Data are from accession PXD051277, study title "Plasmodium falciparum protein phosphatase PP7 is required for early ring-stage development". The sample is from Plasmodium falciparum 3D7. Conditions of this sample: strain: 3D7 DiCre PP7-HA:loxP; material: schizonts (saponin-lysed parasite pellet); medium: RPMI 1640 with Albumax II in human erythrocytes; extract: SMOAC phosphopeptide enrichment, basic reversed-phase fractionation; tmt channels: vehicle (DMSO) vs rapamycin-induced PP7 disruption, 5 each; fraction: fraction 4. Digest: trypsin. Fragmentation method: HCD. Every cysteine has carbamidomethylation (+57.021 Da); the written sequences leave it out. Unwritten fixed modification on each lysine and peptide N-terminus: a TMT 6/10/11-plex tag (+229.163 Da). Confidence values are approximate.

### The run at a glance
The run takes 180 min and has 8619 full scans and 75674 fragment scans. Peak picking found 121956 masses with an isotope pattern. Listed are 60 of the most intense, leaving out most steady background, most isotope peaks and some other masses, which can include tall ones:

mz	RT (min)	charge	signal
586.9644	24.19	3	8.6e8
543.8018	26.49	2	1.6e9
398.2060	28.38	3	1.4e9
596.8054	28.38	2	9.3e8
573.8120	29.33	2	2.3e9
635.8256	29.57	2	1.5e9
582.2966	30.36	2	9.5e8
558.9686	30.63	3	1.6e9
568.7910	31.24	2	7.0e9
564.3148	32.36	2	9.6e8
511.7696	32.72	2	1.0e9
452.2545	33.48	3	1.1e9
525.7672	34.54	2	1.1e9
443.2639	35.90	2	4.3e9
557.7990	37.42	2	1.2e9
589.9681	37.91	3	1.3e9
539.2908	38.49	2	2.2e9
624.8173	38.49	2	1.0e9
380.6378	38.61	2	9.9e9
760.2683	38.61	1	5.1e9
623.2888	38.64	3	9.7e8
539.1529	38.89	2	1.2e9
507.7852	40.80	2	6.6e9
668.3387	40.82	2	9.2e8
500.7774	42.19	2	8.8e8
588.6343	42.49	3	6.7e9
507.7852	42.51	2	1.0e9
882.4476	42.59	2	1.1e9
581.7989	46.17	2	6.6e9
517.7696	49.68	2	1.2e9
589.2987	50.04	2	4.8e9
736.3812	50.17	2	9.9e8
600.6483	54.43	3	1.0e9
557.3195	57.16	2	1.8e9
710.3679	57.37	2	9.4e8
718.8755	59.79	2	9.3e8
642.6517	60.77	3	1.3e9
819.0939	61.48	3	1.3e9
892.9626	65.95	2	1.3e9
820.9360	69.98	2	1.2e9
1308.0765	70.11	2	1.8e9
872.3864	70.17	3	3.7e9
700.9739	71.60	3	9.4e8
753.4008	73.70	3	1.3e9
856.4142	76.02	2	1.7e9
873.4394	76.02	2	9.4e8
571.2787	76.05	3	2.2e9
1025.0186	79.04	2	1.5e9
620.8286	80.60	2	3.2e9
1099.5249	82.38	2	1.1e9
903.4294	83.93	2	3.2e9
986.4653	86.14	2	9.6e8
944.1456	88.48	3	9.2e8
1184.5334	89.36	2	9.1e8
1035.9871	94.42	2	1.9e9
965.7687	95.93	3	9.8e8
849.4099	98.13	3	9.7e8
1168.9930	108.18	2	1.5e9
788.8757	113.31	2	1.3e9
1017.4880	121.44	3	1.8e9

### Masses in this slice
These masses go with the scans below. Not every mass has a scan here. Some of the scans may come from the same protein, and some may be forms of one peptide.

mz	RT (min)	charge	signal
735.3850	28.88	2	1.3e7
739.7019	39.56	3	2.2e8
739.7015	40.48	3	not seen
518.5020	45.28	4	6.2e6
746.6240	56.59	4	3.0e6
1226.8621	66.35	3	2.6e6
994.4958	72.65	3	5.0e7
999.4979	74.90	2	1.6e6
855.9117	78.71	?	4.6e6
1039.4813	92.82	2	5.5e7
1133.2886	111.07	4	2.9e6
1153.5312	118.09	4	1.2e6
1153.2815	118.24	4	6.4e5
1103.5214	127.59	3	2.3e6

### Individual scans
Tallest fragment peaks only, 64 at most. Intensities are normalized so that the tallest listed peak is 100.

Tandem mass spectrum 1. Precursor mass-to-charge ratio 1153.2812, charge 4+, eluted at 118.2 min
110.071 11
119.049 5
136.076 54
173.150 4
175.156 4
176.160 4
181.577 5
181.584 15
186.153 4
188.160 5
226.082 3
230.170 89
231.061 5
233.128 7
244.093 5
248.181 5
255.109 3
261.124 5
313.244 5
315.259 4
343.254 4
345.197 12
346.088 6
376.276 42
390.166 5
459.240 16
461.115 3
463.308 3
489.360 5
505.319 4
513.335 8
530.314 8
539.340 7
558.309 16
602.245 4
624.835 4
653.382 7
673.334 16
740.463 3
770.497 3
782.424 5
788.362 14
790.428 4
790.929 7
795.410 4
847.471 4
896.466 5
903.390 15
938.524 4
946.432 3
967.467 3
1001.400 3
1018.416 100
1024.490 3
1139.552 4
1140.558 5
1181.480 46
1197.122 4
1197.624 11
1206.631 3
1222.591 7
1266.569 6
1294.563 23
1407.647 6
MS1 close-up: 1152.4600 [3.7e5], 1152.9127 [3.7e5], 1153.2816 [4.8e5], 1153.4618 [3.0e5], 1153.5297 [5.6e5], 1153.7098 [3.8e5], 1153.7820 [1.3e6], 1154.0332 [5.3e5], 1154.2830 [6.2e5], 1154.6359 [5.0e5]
Annotated peaks: 376.276 = y1 +K; 539.340 = y2 +Y; 653.382 = y3 +N; 782.424 = y4 +E; 896.466 = y5 +N; 1139.552 = y7 +NE; 345.197 = b1 +D; 459.240 = b2 +N; 558.309 = b3 +V; 673.334 = b4 +D; 788.362 = b5 +D; 903.390 = b6 +D; 1018.416 = b7 +D; 1181.480 = b8 +Y; 1294.563 = b9 +L; 1407.647 = b10 +I; 1222.591 = y8-H3PO4; 790.428 = y9-H3PO4 2+; 530.314 = a3; 1266.569 = a9; 226.082 = internal NE-H2O; 231.061 = internal DD; 233.128 = internal PY-CO; 244.093 = internal NE; 261.124 = internal PY; 346.088 = internal DDD; 390.166 = internal EPY; 461.115 = internal DDDD; 136.076 = immonium Y; 230.170 = intact tag; 790.929 = y9-H3PO4 2+ iso1; 1140.558 = y7 iso1
Putative peptide: DNVDDDDYLIVNGTNEPYEET[Phospho]VIKT[Phospho]NENENYK
Confidence in the match: 0.35
Other contenders: DNVDDDDYLIVNGTNEPY[Phospho]EETVIKT[Phospho]NENENYK, 0.30; DNVDDDDYLIVNGT[Phospho]NEPYEETVIKT[Phospho]NENENYK, 0.30
Protein: Coronin (PF3D7_1251200, Q8I4S2)

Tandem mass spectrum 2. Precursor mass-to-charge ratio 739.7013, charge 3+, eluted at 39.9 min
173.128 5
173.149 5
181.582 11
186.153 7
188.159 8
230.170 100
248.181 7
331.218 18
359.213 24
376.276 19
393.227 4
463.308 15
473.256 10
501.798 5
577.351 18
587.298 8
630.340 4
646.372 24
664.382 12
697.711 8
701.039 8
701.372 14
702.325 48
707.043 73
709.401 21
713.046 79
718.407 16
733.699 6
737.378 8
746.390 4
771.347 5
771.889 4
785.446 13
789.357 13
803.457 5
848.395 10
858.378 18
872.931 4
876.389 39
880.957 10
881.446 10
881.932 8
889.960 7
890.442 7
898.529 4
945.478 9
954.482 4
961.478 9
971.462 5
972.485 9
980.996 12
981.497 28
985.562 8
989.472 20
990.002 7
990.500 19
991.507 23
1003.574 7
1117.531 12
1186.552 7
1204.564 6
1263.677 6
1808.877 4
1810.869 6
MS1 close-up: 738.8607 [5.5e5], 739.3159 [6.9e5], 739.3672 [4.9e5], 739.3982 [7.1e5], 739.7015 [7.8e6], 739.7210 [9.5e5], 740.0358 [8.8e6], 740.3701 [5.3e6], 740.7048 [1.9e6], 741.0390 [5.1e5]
Annotated peaks: 376.276 = y1 +K; 463.308 = y2 +S; 577.351 = y3 +N; 664.382 = y4 +S; 872.931 = y13 2+; 359.213 = b1 +E; 473.256 = b2 +N; 587.298 = b3 +N; 702.325 = b4 +D; 789.357 = b5 +S; 876.389 = b6 +S; 989.472 = b7 +I; 1117.531 = b8 +Q; 646.372 = y4-H2O; 803.457 = y5-NH3; 501.798 = y7-H3PO4 2+; 709.401 = y11-H3PO4 2+; 880.957 = y14-H3PO4 2+; 771.347 = b5-H2O; 858.378 = b6-H2O; 971.462 = b7-H2O; 1186.552 = b9-H3PO4; 771.889 = b12-H3PO4 2+; 331.218 = a1; 848.395 = a6; 961.478 = a7; 707.043 = precursor-H3PO4 3+; 733.699 = precursor-H2O 3+; 230.170 = intact tag
Putative peptide: ENNDSSIQS[Phospho]IRSNSK
Confidence in the match: 0.60
Other contenders: ENNDSSIQSIRS[Phospho]NSK, 0.40
Protein: Coronin (PF3D7_1251200, Q8I4S2)

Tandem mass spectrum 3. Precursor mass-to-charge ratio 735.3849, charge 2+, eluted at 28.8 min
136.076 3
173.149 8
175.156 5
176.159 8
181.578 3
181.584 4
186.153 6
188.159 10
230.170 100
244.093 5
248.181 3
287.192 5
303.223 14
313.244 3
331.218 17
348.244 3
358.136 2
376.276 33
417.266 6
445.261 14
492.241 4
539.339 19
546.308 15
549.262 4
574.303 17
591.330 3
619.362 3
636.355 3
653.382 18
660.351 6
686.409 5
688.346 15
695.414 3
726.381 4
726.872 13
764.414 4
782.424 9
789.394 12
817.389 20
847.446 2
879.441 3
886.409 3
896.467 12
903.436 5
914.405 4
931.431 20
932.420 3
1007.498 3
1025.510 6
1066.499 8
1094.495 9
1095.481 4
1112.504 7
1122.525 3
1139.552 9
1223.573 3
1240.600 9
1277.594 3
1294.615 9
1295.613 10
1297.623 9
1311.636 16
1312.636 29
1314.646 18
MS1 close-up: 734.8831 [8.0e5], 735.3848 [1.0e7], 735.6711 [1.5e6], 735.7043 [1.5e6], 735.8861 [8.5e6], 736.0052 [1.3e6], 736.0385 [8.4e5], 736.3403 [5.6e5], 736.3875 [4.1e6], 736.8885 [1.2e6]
Annotated peaks: 376.276 = y1 +K; 539.339 = y2 +Y; 653.382 = y3 +N; 782.424 = y4 +E; 896.467 = y5 +N; 1025.510 = y6 +E; 1139.552 = y7 +N; 331.218 = b1 +T; 445.261 = b2 +N; 574.303 = b3 +E; 688.346 = b4 +N; 817.389 = b5 +E; 931.431 = b6 +N; 1094.495 = b7 +Y; 636.355 = y3-NH3; 764.414 = y4-H2O; 879.441 = y5-NH3; 1007.498 = y6-H2O; 1122.525 = y7-NH3; 914.405 = b6-NH3; 303.223 = a1; 417.266 = a2; 546.308 = a3; 660.351 = a4; 789.394 = a5; 903.436 = a6; 1066.499 = a7; 726.381 = precursor-H2O 2+; 726.872 = precursor-NH3 2+; 244.093 = internal NE; 358.136 = internal NEN; 136.076 = immonium Y; 230.170 = intact tag
Putative peptide: TNENENYK
Confidence in the match: 0.99
Other contenders: none close
Protein: Coronin (PF3D7_1251200, Q8I4S2)

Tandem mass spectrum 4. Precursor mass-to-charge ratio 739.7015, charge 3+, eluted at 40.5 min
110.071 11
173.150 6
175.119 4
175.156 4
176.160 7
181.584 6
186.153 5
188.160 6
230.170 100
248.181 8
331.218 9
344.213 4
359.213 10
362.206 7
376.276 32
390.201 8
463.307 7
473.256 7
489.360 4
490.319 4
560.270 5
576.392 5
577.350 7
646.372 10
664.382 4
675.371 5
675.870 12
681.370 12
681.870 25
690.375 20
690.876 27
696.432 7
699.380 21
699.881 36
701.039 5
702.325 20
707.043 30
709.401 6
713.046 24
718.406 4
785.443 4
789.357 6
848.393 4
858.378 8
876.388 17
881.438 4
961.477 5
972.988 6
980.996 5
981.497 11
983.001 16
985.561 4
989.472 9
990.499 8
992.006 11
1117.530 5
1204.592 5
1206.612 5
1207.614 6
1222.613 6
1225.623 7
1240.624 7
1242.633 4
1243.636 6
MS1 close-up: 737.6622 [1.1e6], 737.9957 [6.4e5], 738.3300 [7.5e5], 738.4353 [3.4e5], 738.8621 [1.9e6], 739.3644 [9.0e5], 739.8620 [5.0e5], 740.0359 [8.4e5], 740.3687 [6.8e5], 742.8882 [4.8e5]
Annotated peaks: 376.276 = y1 +K; 463.307 = y2 +S; 577.350 = y3 +N; 664.382 = y4 +S; 359.213 = b1 +E; 473.256 = b2 +N; 702.325 = b4 +ND; 789.357 = b5 +S; 876.388 = b6 +S; 989.472 = b7 +I; 1117.530 = b8 +Q; 646.372 = y4-H2O; 709.401 = y11-H3PO4 2+; 858.378 = b6-H2O; 331.218 = a1; 848.393 = a6; 961.477 = a7; 707.043 = precursor-H3PO4 3+; 230.170 = intact tag
Putative peptide: ENNDSSIQS[Phospho]IRSNSK
Confidence in the match: 0.75
Other contenders: ENNDSSIQSIRS[Phospho]NSK, 0.20
Protein: Coronin (PF3D7_1251200, Q8I4S2)

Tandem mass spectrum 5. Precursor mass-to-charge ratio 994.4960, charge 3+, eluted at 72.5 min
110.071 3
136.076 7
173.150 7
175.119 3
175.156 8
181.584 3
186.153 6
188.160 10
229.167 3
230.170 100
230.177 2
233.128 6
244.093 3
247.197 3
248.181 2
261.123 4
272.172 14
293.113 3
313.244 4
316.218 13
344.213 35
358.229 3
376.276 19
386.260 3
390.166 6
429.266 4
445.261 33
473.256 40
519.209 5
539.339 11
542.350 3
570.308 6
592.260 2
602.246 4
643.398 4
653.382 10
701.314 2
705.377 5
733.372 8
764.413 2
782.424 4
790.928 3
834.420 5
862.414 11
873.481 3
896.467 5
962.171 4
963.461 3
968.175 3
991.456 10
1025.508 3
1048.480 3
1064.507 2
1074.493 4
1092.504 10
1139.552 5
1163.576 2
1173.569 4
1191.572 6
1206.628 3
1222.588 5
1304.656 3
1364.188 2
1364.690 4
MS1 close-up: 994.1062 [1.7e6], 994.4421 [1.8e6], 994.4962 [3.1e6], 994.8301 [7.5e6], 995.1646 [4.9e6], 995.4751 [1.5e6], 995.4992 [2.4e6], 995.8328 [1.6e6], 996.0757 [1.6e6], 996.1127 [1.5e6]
Against scan 3, this peptide measures about 1511.71 Da heavier. Recurring here: scan 3's y1, y2, y3, y4, y5, y6 and y7.
Annotated peaks: 376.276 = y1 +K; 539.339 = y2 +Y; 653.382 = y3 +N; 782.424 = y4 +E; 896.467 = y5 +N; 1025.508 = y6 +E; 1139.552 = y7 +N; 344.213 = b1 +N; 473.256 = b2 +E; 570.308 = b3 +P; 733.372 = b4 +Y; 862.414 = b5 +E; 991.456 = b6 +E; 1092.504 = b7 +T; 1191.572 = b8 +V; 1304.656 = b9 +I; 764.413 = y4-H2O; 1222.588 = y8-H3PO4; 1074.493 = b7-H2O; 1173.569 = b8-H2O; 316.218 = a1; 445.261 = a2; 705.377 = a4; 834.420 = a5; 963.461 = a6; 1064.507 = a7; 1163.576 = a8; 233.128 = internal PY-CO; 244.093 = internal NE; 261.123 = internal PY; 293.113 = internal YE; 390.166 = internal EPY; 519.209 = internal EPYE; 136.076 = immonium Y; 230.170 = intact tag
Putative peptide: NEPYEETVIKT[Phospho]NENENYK
Confidence in the match: 0.99
Other contenders: none close
Protein: Coronin (PF3D7_1251200, Q8I4S2)

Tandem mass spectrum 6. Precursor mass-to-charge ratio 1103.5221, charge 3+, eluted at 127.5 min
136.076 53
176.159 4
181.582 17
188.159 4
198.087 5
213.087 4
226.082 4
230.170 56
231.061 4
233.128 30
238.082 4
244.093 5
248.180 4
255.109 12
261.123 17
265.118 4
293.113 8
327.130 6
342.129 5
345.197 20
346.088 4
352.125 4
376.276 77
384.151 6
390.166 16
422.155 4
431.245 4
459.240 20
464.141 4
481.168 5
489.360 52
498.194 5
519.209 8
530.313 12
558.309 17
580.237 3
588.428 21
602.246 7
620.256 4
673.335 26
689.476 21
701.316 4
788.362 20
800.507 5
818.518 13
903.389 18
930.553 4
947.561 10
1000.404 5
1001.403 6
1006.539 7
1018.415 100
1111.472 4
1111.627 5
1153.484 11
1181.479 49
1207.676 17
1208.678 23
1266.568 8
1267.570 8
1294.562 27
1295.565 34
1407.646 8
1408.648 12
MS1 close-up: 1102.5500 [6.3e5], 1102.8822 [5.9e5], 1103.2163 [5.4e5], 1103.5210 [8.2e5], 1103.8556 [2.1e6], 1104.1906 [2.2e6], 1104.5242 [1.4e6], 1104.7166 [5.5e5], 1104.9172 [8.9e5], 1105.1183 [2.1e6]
Annotated peaks: 376.276 = y1 +K; 489.360 = y2 +I; 588.428 = y3 +V; 689.476 = y4 +T; 818.518 = y5 +E; 947.561 = y6 +E; 1207.676 = y8 +PY; 345.197 = b1 +D; 459.240 = b2 +N; 558.309 = b3 +V; 673.335 = b4 +D; 788.362 = b5 +D; 903.389 = b6 +D; 1018.415 = b7 +D; 1181.479 = b8 +Y; 1294.562 = b9 +L; 1407.646 = b10 +I; 800.507 = y5-H2O; 1000.404 = b7-H2O; 431.245 = a2; 530.313 = a3; 1153.484 = a8; 1266.568 = a9; 226.082 = internal NE-H2O; 231.061 = internal DD; 233.128 = internal PY-CO; 244.093 = internal NE; 261.123 = internal PY; 265.118 = internal YE-CO; 293.113 = internal YE; 346.088 = internal DDD; 390.166 = internal EPY; 422.155 = internal YEE; 519.209 = internal EPYE; 620.256 = internal PYEET; 136.076 = immonium Y; 230.170 = intact tag; 1208.678 = y8 iso1; 1267.570 = a9 iso1; 1295.565 = b9 iso1; 1408.648 = b10 iso1
Putative peptide: DNVDDDDYLIVNGT[Phospho]NEPYEETVIK
Confidence in the match: 0.98
Other contenders: none close
Protein: Coronin (PF3D7_1251200, Q8I4S2)

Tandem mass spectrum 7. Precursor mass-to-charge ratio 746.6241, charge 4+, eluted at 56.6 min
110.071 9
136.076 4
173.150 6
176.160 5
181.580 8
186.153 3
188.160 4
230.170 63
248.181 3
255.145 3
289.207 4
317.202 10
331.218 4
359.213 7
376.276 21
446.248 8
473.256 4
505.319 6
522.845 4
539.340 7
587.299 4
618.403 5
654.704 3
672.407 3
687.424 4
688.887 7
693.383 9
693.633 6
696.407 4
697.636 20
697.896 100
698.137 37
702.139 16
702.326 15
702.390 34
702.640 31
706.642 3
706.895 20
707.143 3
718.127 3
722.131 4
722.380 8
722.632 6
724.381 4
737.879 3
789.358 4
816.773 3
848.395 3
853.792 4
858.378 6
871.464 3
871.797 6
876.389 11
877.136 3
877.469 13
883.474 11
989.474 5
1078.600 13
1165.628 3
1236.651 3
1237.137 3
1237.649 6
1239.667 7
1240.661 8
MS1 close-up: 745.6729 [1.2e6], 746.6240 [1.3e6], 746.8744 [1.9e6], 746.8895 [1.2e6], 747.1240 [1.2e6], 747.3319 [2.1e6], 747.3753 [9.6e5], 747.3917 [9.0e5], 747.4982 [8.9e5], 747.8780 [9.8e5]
Annotated peaks: 376.276 = y1 +K; 505.319 = y2 +E; 618.403 = y3 +I; 359.213 = b1 +E; 473.256 = b2 +N; 587.299 = b3 +N; 702.326 = b4 +D; 789.358 = b5 +S; 876.389 = b6 +S; 989.474 = b7 +I; 687.424 = y4-H3PO4; 522.845 = y5-H3PO4 2+; 858.378 = b6-H2O; 331.218 = a1; 848.395 = a6; 722.131 = precursor-H3PO4 4+; 230.170 = intact tag; 722.380 = precursor-H3PO4 4+ iso1; 722.632 = precursor-H3PO4 4+ iso2
Putative peptide: ENNDSSIQSIRSNS[Phospho]KS[Phospho]IEK
Confidence in the match: 0.45
Other contenders: ENNDSSIQSIRS[Phospho]NSKS[Phospho]IEK, 0.25; ENNDSSIQS[Phospho]IRSNSKS[Phospho]IEK, 0.25
Protein: Coronin (PF3D7_1251200, Q8I4S2)

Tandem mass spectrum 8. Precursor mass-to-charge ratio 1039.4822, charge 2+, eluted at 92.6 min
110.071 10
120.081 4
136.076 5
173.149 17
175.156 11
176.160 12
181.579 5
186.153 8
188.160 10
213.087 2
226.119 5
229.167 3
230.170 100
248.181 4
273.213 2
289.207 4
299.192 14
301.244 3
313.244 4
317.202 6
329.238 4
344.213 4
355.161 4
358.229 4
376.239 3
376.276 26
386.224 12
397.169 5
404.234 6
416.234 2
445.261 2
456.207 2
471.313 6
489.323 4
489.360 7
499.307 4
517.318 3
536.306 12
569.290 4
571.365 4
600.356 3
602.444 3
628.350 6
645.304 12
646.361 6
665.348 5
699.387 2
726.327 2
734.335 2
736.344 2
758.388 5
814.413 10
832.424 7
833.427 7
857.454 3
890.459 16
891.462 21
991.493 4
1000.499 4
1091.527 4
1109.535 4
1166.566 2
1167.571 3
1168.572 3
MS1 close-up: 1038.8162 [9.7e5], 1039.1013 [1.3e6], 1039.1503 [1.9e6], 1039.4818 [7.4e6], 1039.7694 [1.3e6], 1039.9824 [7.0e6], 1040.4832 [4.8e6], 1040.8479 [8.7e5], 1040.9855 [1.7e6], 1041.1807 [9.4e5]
Annotated peaks: 376.276 = y1 +K; 536.306 = y2 +C; 665.348 = y3 +E; 890.459 = y5 +PQ; 1166.566 = y7 +FE; 397.169 = b1 +S[Phospho]; 726.327 = b4 +SIE; 386.224 = b2-H3PO4; 499.307 = b3-H3PO4; 628.350 = b4-H3PO4; 699.387 = b5-H3PO4; 814.413 = b6-H3PO4; 456.207 = a2; 569.290 = a3; 355.161 = internal EPQ; 120.081 = immonium F; 230.170 = intact tag; 1167.571 = y7 iso1; 1168.572 = y7 iso2
Putative peptide: S[Phospho]SIEADFEPQECK
Confidence in the match: 0.80
Other contenders: SS[Phospho]IEADFEPQECK, 0.20
Protein: Coronin (PF3D7_1251200, Q8I4S2)

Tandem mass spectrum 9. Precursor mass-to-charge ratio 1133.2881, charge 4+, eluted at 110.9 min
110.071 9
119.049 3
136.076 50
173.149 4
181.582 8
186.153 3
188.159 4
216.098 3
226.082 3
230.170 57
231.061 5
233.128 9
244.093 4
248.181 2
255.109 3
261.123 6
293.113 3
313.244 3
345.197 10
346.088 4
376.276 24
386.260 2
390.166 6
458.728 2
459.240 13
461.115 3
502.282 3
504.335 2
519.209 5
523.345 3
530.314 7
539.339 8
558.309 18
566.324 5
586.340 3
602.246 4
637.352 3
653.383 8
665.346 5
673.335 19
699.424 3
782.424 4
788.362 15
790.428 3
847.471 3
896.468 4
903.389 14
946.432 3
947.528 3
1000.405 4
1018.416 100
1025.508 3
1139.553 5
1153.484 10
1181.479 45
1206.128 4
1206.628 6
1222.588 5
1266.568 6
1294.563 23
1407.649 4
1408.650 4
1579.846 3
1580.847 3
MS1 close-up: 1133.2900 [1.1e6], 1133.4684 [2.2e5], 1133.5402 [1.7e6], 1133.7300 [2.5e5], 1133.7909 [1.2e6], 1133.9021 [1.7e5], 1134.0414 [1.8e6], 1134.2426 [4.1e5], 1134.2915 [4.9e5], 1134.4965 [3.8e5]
Relative to scan 6, the neutral mass is about 1221.58 Da heavier. Recurring here: that scan's b4, b5, b6, b7, b8, b9, b10 and y1.
Annotated peaks: 376.276 = y1 +K; 539.339 = y2 +Y; 653.383 = y3 +N; 782.424 = y4 +E; 896.468 = y5 +N; 1025.508 = y6 +E; 1139.553 = y7 +N; 345.197 = b1 +D; 459.240 = b2 +N; 558.309 = b3 +V; 673.335 = b4 +D; 788.362 = b5 +D; 903.389 = b6 +D; 1018.416 = b7 +D; 1181.479 = b8 +Y; 1294.563 = b9 +L; 1407.649 = b10 +I; 1222.588 = y8-H3PO4; 1579.846 = y9-H3PO4; 790.428 = y9-H3PO4 2+; 1206.128 = y16-H3PO4 2+; 1000.405 = b7-H2O; 530.314 = a3; 1153.484 = a8; 1266.568 = a9; 216.098 = internal TN; 226.082 = internal NE-H2O; 231.061 = internal DD; 233.128 = internal PY-CO; 244.093 = internal NE; 261.123 = internal PY; 293.113 = internal YE; 346.088 = internal DDD; 390.166 = internal EPY; 461.115 = internal DDDD; 519.209 = internal EPYE; 136.076 = immonium Y; 230.170 = intact tag; 1206.628 = y16-H3PO4 2+ iso1; 1408.650 = b10 iso1; 1580.847 = y9-H3PO4 iso1
Putative peptide: DNVDDDDYLIVNGTNEPYEETVIKT[Phospho]NENENYK
Confidence in the match: 0.98
Other contenders: none close
Protein: Coronin (PF3D7_1251200, Q8I4S2)

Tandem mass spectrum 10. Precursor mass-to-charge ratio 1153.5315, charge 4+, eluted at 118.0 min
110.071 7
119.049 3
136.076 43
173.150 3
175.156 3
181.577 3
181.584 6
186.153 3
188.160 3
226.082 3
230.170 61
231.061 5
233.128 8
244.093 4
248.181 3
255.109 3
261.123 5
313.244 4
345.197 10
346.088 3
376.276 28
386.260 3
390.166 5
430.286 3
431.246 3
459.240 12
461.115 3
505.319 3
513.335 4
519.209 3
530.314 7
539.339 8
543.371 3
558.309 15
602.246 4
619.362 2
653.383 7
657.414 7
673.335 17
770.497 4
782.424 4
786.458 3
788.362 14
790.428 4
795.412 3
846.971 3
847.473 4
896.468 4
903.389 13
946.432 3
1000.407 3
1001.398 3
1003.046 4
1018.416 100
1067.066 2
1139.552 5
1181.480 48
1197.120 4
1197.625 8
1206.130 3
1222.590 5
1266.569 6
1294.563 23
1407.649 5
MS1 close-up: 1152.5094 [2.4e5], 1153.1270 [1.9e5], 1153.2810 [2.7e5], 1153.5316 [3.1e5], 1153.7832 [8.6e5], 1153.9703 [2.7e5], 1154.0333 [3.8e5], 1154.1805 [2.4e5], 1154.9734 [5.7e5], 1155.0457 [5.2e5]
Annotated peaks: 376.276 = y1 +K; 539.339 = y2 +Y; 653.383 = y3 +N; 782.424 = y4 +E; 896.468 = y5 +N; 1139.552 = y7 +NE; 345.197 = b1 +D; 459.240 = b2 +N; 558.309 = b3 +V; 673.335 = b4 +D; 788.362 = b5 +D; 903.389 = b6 +D; 1018.416 = b7 +D; 1181.480 = b8 +Y; 1294.563 = b9 +L; 1407.649 = b10 +I; 1222.590 = y8-H3PO4; 790.428 = y9-H3PO4 2+; 846.971 = y10-H3PO4 2+; 1206.130 = y16-H3PO4 2+; 1000.407 = b7-H2O; 1001.398 = b7-NH3; 431.246 = a2; 530.314 = a3; 1266.569 = a9; 226.082 = internal NE-H2O; 231.061 = internal DD; 233.128 = internal PY-CO; 244.093 = internal NE; 261.123 = internal PY; 346.088 = internal DDD; 390.166 = internal EPY; 461.115 = internal DDDD; 519.209 = internal EPYE; 136.076 = immonium Y; 230.170 = intact tag; 847.473 = y10-H3PO4 2+ iso1
Putative peptide: DNVDDDDYLIVNGT[Phospho]NEPYEETVIKT[Phospho]NENENYK selected as M+1
Confidence in the match: 0.70
Other contenders: DNVDDDDYLIVNGTNEPY[Phospho]EETVIKT[Phospho]NENENYK selected as M+1, 0.15; DNVDDDDYLIVNGTNEPYEET[Phospho]VIKT[Phospho]NENENYK selected as M+1, 0.15
Protein: Coronin (PF3D7_1251200, Q8I4S2)

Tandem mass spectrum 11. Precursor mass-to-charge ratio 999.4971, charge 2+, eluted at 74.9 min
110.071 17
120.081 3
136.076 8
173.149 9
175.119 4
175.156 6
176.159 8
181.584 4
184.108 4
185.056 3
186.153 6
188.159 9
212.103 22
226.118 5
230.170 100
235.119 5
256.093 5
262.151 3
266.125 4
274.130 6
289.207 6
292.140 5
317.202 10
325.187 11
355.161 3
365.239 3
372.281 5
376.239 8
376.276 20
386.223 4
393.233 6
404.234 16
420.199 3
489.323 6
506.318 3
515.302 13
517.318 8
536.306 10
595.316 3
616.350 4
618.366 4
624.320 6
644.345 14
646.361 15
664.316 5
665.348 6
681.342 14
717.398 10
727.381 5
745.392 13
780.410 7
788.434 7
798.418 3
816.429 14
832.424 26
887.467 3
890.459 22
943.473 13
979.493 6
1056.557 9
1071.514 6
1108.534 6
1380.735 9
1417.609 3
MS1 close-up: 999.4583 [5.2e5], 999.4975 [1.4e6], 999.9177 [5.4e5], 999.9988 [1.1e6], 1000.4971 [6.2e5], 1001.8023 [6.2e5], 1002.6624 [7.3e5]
Annotated peaks: 376.276 = y1 +K; 536.306 = y2 +C; 665.348 = y3 +E; 890.459 = y5 +PQ; 317.202 = b1 +S; 404.234 = b2 +S; 517.318 = b3 +I; 646.361 = b4 +E; 717.398 = b5 +A; 832.424 = b6 +D; 979.493 = b7 +F; 1108.534 = b8 +E; 386.223 = b2-H2O; 289.207 = a1; 376.239 = a2; 489.323 = a3; 618.366 = a4; 355.161 = internal EPQ; 120.081 = immonium F; 230.170 = intact tag
Putative peptide: SSIEADFEPQECK
Confidence in the match: 0.99
Other contenders: none close
Protein: Coronin (PF3D7_1251200, Q8I4S2)

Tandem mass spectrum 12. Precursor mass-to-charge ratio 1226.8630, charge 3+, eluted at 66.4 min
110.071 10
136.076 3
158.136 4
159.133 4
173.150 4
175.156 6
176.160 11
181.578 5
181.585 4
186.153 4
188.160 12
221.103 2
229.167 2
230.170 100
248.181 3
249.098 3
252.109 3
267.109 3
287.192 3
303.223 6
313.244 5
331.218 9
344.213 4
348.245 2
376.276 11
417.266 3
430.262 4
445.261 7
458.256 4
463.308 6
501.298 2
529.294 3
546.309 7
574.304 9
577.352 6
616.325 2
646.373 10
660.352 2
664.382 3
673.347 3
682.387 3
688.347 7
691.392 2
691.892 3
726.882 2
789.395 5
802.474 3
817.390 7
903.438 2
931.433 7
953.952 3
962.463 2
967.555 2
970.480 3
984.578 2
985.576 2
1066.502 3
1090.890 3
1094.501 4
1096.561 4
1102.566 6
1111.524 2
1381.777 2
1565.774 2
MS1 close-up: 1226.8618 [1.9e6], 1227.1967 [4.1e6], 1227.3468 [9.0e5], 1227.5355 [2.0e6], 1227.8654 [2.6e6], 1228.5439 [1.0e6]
Relative to scan 3, this peptide measures about 2208.81 Da heavier. The peaks in common include scan 3's b1, b2, b3, b4, b5, b6, b7 and y1.
Annotated peaks: 376.276 = y1 +K; 463.308 = y2 +S; 577.352 = y3 +N; 331.218 = b1 +T; 445.261 = b2 +N; 574.304 = b3 +E; 688.347 = b4 +N; 817.390 = b5 +E; 931.433 = b6 +N; 1094.501 = b7 +Y; 962.463 = b12 2+; 646.373 = y4-H3PO4; 802.474 = y5-H3PO4; 953.952 = b12-NH3 2+; 303.223 = a1; 417.266 = a2; 546.309 = a3; 660.352 = a4; 789.395 = a5; 903.438 = a6; 1066.502 = a7; 136.076 = immonium Y; 230.170 = intact tag
Putative peptide: TNENENYKENNDS[Phospho]S[Phospho]IQS[Phospho]IRS[Phospho]NSK
Confidence in the match: 0.85
Other contenders: none of these, 0.15
Protein: Coronin (PF3D7_1251200, Q8I4S2)

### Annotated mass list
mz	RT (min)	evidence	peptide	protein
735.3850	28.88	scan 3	TNENENYK	Coronin (Q8I4S2)
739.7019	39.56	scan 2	ENNDSSIQS[Phospho]IRSNSK (site uncertain)	Coronin (Q8I4S2)
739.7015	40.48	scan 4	ENNDSSIQS[Phospho]IRSNSK (site uncertain)	Coronin (Q8I4S2)
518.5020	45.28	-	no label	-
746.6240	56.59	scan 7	ENNDSSIQSIRSNS[Phospho]KS[Phospho]IEK (site uncertain)	Coronin (Q8I4S2)
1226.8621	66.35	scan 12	TNENENYKENNDS[Phospho]S[Phospho]IQS[Phospho]IRS[Phospho]NSK	Coronin (Q8I4S2)
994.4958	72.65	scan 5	NEPYEETVIKT[Phospho]NENENYK	Coronin (Q8I4S2)
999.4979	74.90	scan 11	SSIEADFEPQECK	Coronin (Q8I4S2)
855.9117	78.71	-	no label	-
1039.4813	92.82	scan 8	S[Phospho]SIEADFEPQECK (site uncertain)	Coronin (Q8I4S2)
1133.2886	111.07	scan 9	DNVDDDDYLIVNGTNEPYEETVIKT[Phospho]NENENYK	Coronin (Q8I4S2)
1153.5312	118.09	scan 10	DNVDDDDYLIVNGT[Phospho]NEPYEETVIKT[Phospho]NENENYK selected as M+1 (site uncertain)	Coronin (Q8I4S2)
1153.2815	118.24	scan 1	DNVDDDDYLIVNGTNEPYEET[Phospho]VIKT[Phospho]NENENYK (site uncertain)	Coronin (Q8I4S2)
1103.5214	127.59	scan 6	DNVDDDDYLIVNGT[Phospho]NEPYEETVIK	Coronin (Q8I4S2)

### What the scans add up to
- Scans 1, 2, 3, 4, 5, 6, 7, 8, 9, 10, 11 and 12: 8 peptides of Coronin (PF3D7_1251200, Q8I4S2). These scans cover residues 453-465 and 493-543 of its 602 residues.